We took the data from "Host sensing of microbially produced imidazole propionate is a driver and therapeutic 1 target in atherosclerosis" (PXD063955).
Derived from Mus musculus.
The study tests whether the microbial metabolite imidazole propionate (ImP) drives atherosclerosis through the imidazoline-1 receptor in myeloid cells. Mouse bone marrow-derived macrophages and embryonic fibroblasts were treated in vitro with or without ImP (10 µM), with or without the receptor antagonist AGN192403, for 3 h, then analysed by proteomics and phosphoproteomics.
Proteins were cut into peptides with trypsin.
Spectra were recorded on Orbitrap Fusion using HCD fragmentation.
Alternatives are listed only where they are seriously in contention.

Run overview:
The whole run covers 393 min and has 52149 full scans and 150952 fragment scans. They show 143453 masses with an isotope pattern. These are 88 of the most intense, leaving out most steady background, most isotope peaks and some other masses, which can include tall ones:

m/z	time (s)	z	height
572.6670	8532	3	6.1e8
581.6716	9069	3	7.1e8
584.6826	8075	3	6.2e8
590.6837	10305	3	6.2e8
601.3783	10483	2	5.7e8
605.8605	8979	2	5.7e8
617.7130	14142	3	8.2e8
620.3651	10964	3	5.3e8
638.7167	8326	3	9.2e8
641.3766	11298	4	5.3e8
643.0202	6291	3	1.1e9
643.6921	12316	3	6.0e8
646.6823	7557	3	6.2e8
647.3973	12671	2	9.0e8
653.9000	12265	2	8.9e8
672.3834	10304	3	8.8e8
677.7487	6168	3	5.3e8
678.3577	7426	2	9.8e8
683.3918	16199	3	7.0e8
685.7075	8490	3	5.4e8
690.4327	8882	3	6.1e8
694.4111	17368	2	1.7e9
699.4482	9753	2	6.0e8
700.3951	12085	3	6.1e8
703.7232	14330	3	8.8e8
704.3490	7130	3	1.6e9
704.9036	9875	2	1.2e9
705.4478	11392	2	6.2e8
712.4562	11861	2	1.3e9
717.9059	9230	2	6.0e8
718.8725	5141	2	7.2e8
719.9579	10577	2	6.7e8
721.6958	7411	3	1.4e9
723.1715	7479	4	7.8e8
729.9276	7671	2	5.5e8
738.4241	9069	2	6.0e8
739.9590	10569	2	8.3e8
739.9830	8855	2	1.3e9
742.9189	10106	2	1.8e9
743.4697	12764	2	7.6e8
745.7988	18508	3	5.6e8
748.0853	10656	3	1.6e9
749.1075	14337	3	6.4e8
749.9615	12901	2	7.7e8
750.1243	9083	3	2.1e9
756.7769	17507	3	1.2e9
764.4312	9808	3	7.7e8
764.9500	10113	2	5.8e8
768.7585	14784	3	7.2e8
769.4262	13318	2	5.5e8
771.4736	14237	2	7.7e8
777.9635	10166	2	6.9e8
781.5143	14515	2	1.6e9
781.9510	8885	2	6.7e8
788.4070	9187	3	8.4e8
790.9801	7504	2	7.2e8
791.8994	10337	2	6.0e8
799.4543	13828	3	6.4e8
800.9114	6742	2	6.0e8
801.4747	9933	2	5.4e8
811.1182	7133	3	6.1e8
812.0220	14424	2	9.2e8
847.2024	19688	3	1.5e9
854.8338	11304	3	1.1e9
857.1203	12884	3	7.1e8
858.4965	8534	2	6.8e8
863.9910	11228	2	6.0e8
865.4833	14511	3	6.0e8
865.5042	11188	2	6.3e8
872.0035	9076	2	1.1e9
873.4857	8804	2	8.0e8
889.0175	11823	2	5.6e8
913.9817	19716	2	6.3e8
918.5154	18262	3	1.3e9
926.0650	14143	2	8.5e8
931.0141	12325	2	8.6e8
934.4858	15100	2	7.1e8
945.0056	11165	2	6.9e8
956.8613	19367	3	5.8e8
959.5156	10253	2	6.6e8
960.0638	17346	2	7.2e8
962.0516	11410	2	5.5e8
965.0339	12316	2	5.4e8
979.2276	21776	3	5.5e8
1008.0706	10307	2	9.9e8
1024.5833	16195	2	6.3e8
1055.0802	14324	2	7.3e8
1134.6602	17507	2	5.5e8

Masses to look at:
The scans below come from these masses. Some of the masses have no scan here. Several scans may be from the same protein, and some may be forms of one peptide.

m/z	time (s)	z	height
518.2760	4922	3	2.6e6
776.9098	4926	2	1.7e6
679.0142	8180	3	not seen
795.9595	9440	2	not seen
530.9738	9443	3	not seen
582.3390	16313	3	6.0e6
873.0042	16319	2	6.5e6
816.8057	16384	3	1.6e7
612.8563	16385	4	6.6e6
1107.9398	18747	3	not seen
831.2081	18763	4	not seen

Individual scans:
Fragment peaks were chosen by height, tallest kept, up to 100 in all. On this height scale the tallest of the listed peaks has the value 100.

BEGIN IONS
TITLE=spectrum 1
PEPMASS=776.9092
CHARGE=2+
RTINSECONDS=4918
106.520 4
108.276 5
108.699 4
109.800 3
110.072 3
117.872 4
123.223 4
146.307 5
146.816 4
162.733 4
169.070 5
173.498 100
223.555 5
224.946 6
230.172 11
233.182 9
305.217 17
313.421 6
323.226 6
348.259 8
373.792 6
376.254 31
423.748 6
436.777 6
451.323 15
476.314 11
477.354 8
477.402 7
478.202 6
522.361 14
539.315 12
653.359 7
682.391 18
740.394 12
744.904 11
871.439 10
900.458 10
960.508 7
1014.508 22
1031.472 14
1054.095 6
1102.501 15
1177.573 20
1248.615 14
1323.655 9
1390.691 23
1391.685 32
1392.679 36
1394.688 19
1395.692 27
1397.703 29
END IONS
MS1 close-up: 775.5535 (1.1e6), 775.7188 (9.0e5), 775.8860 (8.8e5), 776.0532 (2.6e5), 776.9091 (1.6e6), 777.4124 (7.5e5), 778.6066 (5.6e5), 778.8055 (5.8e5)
What each peak is: 451.32 y1, 522.36 y2, 682.39 y3, 900.46 y5, 1014.51 y7, 1177.57 y8, 376.25 b1, 539.32 b2, 653.36 b4, 740.39 b5, 871.44 b6, 1031.47 b7, 1102.50 b8, 348.26 a1, 305.22 whole tag
Top candidate: [+304.2071]-AYGGSMC[+57.0215]AK[+304.2071]
Estimated confidence: 99%

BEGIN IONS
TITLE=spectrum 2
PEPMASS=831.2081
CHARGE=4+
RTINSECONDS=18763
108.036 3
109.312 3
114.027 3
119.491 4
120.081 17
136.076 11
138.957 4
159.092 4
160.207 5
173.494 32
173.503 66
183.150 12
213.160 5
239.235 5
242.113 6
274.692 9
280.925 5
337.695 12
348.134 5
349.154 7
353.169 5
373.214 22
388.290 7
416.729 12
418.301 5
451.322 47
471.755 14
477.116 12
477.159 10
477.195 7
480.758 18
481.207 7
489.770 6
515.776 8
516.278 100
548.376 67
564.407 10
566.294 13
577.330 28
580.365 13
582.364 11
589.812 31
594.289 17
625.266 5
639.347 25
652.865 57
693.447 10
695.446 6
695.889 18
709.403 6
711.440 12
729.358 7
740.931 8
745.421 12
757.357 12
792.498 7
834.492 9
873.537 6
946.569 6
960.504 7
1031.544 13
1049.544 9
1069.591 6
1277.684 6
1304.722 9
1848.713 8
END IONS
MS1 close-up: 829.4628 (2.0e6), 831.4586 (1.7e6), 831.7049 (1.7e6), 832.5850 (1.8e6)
What each peak is: 451.32 y1, 548.38 y2, 274.69 y2++, 711.44 y3, 1304.72 y9, 652.87 y9++, 709.40 y10++, 577.33 b3, 745.42 b5, 960.50 b7, 1031.54 b8, 1277.68 b10, 481.21 int(PPDGN), 594.29 int(PPDGNL), 120.08 imm(F), 136.08 imm(Y)
Top candidate: [+304.2071]-SANPASQAFVLVDASAALPPDGNLYPK[+304.2071]
Estimated confidence: 90%

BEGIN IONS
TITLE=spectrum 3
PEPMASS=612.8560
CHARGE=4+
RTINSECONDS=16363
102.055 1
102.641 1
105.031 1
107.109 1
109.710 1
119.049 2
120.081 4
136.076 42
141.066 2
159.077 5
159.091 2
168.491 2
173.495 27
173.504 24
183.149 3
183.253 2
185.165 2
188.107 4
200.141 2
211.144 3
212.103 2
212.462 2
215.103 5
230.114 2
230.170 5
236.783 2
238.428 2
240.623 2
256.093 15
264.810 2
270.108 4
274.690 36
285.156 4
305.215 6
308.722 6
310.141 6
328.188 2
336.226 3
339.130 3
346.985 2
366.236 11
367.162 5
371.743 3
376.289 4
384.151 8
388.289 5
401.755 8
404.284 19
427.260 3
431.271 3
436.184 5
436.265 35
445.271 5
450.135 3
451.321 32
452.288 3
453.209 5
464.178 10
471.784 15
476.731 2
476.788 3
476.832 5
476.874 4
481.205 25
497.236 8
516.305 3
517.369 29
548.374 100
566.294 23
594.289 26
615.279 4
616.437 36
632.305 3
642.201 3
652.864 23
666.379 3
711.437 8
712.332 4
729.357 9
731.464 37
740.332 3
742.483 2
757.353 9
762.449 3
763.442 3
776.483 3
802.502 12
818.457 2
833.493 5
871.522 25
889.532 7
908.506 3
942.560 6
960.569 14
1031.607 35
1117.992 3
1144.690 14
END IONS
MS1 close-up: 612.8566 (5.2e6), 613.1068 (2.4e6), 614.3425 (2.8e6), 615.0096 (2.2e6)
Relative to scan 2, the neutral mass is about 873.41 Da lighter. Shared peaks include that scan's y1, y2, y2++, y3 and y9++. Moved by the same mass: scan 2's b10 to 404.28 (b1 here).
What each peak is: 451.32 y1, 548.37 y2, 274.69 y2++, 711.44 y3, 652.86 y9++, 404.28 b1, 517.37 b2, 616.44 b3, 731.46 b4, 802.50 b5, 889.53 b6, 960.57 b7, 1031.61 b8, 1144.69 b9, 871.52 b6-H2O, 942.56 b7-H2O, 376.29 a1, 141.07 int(AS-H2O), 159.08 int(AS), 183.15 int(LP-CO), 211.14 int(LP), 212.10 int(ASA-H2O), 215.10 int(VD), 230.11 int(ASA), 270.11 int(PDG), 285.16 int(GNL), 310.14 int(PPD), 328.19 int(LVD), 367.16 int(PPDG), 384.15 int(PDGN), 481.21 int(PPDGN), 497.24 int(PDGNL), 594.29 int(PPDGNL), 136.08 imm(Y), 305.22 whole tag
Top candidate: [+304.2071]-VLVDASAALPPDGNLYPK[+304.2071]
Estimated confidence: 99%

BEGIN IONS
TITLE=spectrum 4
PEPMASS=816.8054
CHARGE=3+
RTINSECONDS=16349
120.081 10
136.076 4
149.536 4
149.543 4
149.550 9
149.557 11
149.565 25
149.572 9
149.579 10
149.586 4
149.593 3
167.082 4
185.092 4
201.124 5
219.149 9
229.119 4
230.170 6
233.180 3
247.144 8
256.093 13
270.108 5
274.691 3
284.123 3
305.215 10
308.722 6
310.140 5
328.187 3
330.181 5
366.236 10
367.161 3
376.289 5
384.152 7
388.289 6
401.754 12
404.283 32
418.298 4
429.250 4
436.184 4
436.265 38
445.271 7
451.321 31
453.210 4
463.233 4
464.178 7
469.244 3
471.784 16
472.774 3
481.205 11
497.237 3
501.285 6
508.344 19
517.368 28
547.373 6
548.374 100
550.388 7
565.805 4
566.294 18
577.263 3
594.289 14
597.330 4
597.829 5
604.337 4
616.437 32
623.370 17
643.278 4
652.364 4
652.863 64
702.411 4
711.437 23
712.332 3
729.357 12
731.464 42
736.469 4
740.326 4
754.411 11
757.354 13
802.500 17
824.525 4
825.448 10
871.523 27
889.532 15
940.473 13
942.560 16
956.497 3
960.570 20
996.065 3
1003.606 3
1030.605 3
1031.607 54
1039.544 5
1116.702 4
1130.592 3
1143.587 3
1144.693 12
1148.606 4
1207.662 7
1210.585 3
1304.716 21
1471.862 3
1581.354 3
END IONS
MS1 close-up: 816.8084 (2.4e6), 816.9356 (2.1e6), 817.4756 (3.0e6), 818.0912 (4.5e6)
The same neutral mass as scan 3, in a different charge state and at about the same time. Recurring here: scan 3's b7, b8, b9, y1, y2, y2++, y3 and y9++.
What each peak is: 451.32 y1, 548.37 y2, 274.69 y2++, 711.44 y3, 824.53 y4, 1207.66 y8, 604.34 y8++, 1304.72 y9, 652.86 y9++, 404.28 b1, 517.37 b2, 616.44 b3, 731.46 b4, 802.50 b5, 889.53 b6, 960.57 b7, 1031.61 b8, 1144.69 b9, 871.52 b6-H2O, 942.56 b7-H2O, 376.29 a1, 1003.61 a8, 1116.70 a9, 270.11 int(PDG), 310.14 int(PPD), 328.19 int(LVD), 367.16 int(PPDG), 384.15 int(PDGN), 481.21 int(PPDGN), 497.24 int(PDGNL), 594.29 int(PPDGNL), 136.08 imm(Y), 305.22 whole tag
Top candidate: [+304.2071]-VLVDASAALPPDGNLYPK[+304.2071]
Estimated confidence: 99%

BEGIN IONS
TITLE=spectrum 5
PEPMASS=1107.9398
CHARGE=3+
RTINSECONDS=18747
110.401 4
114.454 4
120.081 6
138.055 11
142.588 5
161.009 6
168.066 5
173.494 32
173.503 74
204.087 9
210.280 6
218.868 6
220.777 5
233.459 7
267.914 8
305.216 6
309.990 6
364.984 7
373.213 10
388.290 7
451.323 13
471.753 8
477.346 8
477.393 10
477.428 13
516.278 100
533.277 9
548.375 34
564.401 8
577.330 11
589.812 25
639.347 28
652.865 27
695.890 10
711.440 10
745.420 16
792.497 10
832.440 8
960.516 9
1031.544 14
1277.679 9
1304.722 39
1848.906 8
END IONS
Same neutral mass as scan 2, at another charge and at about the same time. Shared peaks include that scan's b7, b8, b10, y1, y2, y3, y9 and y9++.
What each peak is: 451.32 y1, 548.38 y2, 711.44 y3, 1304.72 y9, 652.87 y9++, 577.33 b3, 745.42 b5, 832.44 b6, 960.52 b7, 1031.54 b8, 1277.68 b10, 120.08 imm(F), 305.22 whole tag
Top candidate: [+304.2071]-SANPASQAFVLVDASAALPPDGNLYPK[+304.2071]
Estimated confidence: 90%

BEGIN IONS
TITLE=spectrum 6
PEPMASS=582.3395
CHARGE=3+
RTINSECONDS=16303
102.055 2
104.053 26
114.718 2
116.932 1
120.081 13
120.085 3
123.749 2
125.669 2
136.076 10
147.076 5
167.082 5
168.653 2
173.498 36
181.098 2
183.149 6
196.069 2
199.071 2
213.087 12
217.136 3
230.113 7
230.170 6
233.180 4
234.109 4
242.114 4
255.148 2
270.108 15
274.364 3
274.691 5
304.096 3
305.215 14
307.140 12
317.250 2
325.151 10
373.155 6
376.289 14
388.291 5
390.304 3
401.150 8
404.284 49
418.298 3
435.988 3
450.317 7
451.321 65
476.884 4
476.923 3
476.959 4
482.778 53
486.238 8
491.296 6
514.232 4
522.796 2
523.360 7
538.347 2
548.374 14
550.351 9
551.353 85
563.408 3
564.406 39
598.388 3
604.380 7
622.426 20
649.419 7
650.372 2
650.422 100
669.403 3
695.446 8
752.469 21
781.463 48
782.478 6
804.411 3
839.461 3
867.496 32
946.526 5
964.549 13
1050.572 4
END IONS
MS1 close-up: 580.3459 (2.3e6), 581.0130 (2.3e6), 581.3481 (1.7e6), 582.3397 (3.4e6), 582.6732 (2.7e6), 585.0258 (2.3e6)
What each peak is: 451.32 y1, 564.41 y2, 695.45 y3, 752.47 y4, 867.50 y5, 964.55 y6, 482.78 y6++, 404.28 b1, 551.35 b2, 650.42 b3, 781.46 b4, 1050.57 b7, 376.29 a1, 523.36 a2, 622.43 a3, 213.09 int(PN[+0.9840]), 270.11 int(PN[+0.9840]G), 304.10 int(N[+0.9840]GM), 401.15 int(MPN[+0.9840]G), 514.23 int(PN[+0.9840]GML), 104.05 imm(M), 120.08 imm(F), 305.22 whole tag
Top candidate: [+304.2071]-VFVMPN[+0.9840]GMLK[+304.2071]
Estimated confidence: 99%

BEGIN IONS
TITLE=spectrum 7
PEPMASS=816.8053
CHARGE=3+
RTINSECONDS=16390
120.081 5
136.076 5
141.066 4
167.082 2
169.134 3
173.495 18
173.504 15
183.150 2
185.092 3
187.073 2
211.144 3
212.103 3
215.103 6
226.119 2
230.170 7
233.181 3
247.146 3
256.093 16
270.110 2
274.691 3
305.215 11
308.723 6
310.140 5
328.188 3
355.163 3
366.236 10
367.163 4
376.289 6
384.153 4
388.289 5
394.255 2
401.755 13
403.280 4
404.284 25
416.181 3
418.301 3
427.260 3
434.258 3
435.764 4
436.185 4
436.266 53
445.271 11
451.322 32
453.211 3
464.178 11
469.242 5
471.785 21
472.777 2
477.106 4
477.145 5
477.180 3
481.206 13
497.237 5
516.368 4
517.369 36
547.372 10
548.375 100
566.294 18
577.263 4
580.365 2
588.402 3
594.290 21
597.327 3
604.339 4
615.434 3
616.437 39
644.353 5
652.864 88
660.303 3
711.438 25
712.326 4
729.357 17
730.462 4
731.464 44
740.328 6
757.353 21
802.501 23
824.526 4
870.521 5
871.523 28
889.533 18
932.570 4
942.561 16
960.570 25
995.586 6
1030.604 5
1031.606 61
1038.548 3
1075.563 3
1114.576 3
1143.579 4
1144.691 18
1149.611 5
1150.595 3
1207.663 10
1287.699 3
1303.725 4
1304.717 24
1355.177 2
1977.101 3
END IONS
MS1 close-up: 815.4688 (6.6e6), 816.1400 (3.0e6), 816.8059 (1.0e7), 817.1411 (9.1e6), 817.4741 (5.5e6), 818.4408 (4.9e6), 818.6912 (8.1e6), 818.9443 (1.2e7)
The same precursor as scan 4. Recurring here: scan 4's y2, y2++, y3, y4, y8, y8++, y9 and y9++.
What each peak is: 451.32 y1, 548.38 y2, 274.69 y2++, 711.44 y3, 824.53 y4, 995.59 y6, 1207.66 y8, 604.34 y8++, 1304.72 y9, 652.86 y9++, 404.28 b1, 517.37 b2, 616.44 b3, 731.46 b4, 802.50 b5, 889.53 b6, 960.57 b7, 1031.61 b8, 1144.69 b9, 1287.70 y9-NH3, 644.35 y9-NH3++, 871.52 b6-H2O, 942.56 b7-H2O, 376.29 a1, 932.57 a7, 183.15 int(LP-CO), 187.07 int(DA), 211.14 int(LP), 215.10 int(VD), 270.11 int(PDG), 310.14 int(PPD), 328.19 int(LVD), 367.16 int(PPDG), 384.15 int(PDGN), 481.21 int(PPDGN), 497.24 int(PDGNL), 594.29 int(PPDGNL), 660.30 int(PDGNLY), 136.08 imm(Y), 305.22 whole tag
Top candidate: [+304.2071]-VLVDASAALPPDGNLYPK[+304.2071]
Estimated confidence: 99%

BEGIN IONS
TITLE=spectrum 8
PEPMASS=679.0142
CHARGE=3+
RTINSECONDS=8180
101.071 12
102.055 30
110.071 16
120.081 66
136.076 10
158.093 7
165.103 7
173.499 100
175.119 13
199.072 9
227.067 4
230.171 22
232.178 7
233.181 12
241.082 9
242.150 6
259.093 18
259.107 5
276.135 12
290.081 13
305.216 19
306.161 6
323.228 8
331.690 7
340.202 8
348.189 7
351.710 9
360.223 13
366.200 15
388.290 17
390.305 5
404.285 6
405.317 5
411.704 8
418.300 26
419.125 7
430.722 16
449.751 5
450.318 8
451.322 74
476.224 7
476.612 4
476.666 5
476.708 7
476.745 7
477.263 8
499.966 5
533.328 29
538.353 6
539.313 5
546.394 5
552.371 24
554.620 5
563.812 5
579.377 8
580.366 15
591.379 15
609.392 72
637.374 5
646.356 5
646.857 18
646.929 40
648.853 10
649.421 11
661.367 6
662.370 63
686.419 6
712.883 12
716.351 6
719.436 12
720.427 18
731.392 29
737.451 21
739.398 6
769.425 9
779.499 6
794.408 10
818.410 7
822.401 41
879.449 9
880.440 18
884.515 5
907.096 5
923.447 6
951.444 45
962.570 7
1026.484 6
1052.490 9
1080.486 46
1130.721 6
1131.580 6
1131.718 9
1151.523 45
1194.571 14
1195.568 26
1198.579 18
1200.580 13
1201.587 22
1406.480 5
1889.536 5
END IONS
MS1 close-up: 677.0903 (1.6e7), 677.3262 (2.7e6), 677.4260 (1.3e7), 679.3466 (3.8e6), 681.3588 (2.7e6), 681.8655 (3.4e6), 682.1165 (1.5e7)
What each peak is: 451.32 y1, 552.37 y2, 609.39 y3, 737.45 y4, 884.52 y5, 418.30 b1, 533.33 b2, 662.37 b3, 822.40 b4, 951.44 b5, 1080.49 b6, 1151.52 b7, 591.38 y3-H2O, 719.44 y4-H2O, 720.43 y4-NH3, 360.22 y4-H2O++, 390.31 a1, 794.41 a4, 923.45 a5, 1052.49 a6, 241.08 int(EE-H2O), 259.09 int(EE), 276.14 int(FQ), 290.08 int(EC[+57.0215]), 419.13 int(EC[+57.0215]E), 101.07 imm(Q), 102.06 imm(E), 120.08 imm(F), 305.22 whole tag
Top candidate: [+304.2071]-LDEC[+57.0215]EEAFQGTK[+304.2071]
Estimated confidence: 99%

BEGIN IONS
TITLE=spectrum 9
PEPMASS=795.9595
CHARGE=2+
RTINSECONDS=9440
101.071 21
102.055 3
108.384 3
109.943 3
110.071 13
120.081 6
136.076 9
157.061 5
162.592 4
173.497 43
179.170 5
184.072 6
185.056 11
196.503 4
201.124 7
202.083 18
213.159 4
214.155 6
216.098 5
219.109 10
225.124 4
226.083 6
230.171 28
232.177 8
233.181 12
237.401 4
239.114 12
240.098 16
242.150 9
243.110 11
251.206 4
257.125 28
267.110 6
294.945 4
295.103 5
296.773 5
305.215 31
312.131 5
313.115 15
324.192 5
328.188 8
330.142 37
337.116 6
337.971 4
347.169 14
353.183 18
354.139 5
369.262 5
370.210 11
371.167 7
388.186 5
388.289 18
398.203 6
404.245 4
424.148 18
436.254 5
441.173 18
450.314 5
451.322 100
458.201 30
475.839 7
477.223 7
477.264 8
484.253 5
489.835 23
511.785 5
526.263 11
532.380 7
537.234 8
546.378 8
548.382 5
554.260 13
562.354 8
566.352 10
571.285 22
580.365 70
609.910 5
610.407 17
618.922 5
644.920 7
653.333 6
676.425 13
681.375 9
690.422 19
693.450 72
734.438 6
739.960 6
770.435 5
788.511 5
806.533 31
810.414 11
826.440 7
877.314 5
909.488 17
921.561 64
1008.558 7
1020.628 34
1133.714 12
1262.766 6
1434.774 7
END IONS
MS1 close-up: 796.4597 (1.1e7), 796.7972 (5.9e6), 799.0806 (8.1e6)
What each peak is: 451.32 y1, 580.37 y2, 693.45 y3, 806.53 y4, 921.56 y5, 1020.63 y6, 1133.71 y7, 202.08 b2, 330.14 b3, 458.20 b4, 571.29 b5, 562.35 y2-H2O, 676.43 y3-NH3, 184.07 b2-H2O, 185.06 b2-NH3, 312.13 b3-H2O, 313.12 b3-NH3, 441.17 b4-NH3, 554.26 b5-NH3, 653.33 b6-NH3, 213.16 int(LV), 214.16 int(QL-CO), 242.15 int(QL), 243.11 int(NQ), 257.13 int(QQ), 328.19 int(LVD), 370.21 int(QQL), 371.17 int(NQQ), 484.25 int(NQQL), 101.07 imm(Q), 102.06 imm(E), 305.22 whole tag
Top candidate: SNQQLVDIIEK[+304.2071]
Estimated confidence: 99%

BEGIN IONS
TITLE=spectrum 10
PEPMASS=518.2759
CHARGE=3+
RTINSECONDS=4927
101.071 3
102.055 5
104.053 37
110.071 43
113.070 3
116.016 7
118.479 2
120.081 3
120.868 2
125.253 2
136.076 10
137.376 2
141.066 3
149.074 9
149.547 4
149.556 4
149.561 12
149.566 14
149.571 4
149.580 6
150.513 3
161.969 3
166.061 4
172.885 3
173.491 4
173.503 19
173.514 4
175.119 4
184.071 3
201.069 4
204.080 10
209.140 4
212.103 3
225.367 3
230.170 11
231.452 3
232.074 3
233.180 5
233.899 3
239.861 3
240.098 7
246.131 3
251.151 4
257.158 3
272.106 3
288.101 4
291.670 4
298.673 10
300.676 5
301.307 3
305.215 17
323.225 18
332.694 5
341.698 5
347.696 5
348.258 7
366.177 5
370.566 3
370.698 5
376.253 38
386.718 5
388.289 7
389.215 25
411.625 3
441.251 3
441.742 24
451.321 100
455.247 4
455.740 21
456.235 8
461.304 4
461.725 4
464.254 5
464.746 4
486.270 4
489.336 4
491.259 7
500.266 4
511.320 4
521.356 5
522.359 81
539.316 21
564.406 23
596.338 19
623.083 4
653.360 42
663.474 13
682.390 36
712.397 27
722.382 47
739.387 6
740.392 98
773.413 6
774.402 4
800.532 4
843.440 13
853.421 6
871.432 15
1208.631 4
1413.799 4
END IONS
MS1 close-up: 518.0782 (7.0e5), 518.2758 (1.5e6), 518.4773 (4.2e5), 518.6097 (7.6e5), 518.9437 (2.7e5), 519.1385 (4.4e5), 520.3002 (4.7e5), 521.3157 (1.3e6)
The same neutral mass as scan 1, in a different charge state and at about the same time. The peaks in common include that scan's b1, b2, b4, b5, b6, y1, y2 and y3.
What each peak is: 451.32 y1, 522.36 y2, 682.39 y3, 341.70 y3++, 376.25 b1, 539.32 b2, 596.34 b3, 653.36 b4, 740.39 b5, 871.43 b6, 722.38 b5-H2O, 853.42 b6-H2O, 348.26 a1, 511.32 a2, 712.40 a5, 843.44 a6, 204.08 int(C[+57.0215]A-CO), 232.07 int(C[+57.0215]A), 104.05 imm(M), 136.08 imm(Y), 305.22 whole tag
Top candidate: [+304.2071]-AYGGSMC[+57.0215]AK[+304.2071]
Estimated confidence: 99%

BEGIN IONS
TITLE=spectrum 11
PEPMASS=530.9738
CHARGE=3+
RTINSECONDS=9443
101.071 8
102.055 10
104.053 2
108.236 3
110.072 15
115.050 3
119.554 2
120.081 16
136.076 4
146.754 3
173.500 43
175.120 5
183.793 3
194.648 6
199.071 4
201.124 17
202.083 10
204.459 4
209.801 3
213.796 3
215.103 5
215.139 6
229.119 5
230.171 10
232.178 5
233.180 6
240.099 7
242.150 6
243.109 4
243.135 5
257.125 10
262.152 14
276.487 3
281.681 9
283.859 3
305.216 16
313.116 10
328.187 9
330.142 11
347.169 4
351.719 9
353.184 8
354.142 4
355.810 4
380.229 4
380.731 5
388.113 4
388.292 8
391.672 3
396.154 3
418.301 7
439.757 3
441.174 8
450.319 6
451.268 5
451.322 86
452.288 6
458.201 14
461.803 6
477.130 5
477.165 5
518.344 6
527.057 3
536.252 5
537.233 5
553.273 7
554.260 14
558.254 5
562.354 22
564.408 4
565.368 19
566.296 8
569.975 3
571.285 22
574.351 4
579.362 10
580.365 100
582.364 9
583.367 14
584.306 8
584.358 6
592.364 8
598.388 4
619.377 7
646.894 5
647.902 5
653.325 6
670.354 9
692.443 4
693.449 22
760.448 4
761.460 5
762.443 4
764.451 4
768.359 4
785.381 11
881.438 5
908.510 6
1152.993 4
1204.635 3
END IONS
Same neutral mass as scan 9, in a different charge state and at about the same time. Shared peaks include that scan's b2, b3, b4, b5, y1, y2 and y3.
What each peak is: 451.32 y1, 580.37 y2, 693.45 y3, 202.08 b2, 330.14 b3, 458.20 b4, 571.29 b5, 670.35 b6, 785.38 b7, 562.35 y2-H2O, 281.68 y2-H2O++, 313.12 b3-NH3, 441.17 b4-NH3, 553.27 b5-H2O, 554.26 b5-NH3, 653.33 b6-NH3, 768.36 b7-NH3, 881.44 b8-NH3, 201.12 int(DI-CO), 215.10 int(VD), 215.14 int(IE-CO), 229.12 int(DI), 242.15 int(QL), 243.11 int(NQ), 243.14 int(IE), 257.13 int(QQ), 328.19 int(LVD), 101.07 imm(Q), 102.06 imm(E), 305.22 whole tag
Top candidate: SNQQLVDIIEK[+304.2071]
Estimated confidence: 99%

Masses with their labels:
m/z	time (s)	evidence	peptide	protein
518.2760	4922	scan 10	[+304.2071]-AYGGSMC[+57.0215]AK[+304.2071]	Rpl34
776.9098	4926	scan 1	[+304.2071]-AYGGSMC[+57.0215]AK[+304.2071]	Rpl34
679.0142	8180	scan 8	[+304.2071]-LDEC[+57.0215]EEAFQGTK[+304.2071]	Psme3
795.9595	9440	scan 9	SNQQLVDIIEK[+304.2071]	Psme3
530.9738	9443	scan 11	SNQQLVDIIEK[+304.2071]	Psme3
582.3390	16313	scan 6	[+304.2071]-VFVMPN[+0.9840]GMLK[+304.2071]	Psme3
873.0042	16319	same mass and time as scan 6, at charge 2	[+304.2071]-VFVMPN[+0.9840]GMLK[+304.2071]	Psme3
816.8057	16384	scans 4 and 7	[+304.2071]-VLVDASAALPPDGNLYPK[+304.2071]	Sdcbp
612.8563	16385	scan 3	[+304.2071]-VLVDASAALPPDGNLYPK[+304.2071]	Sdcbp
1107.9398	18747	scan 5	[+304.2071]-SANPASQAFVLVDASAALPPDGNLYPK[+304.2071]	Sdcbp
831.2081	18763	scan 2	[+304.2071]-SANPASQAFVLVDASAALPPDGNLYPK[+304.2071]	Sdcbp

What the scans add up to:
- Scans 2, 3, 4, 5 and 7: 2 peptides of Syntenin-1 (Sdcbp, O08992). These scans cover residues 23-49 of its 299 residues.
- Scans 6, 8, 9 and 11: 3 peptides of Proteasome activator complex subunit 3 (Psme3, P61290). These scans cover residues 89-121 of its 254 residues.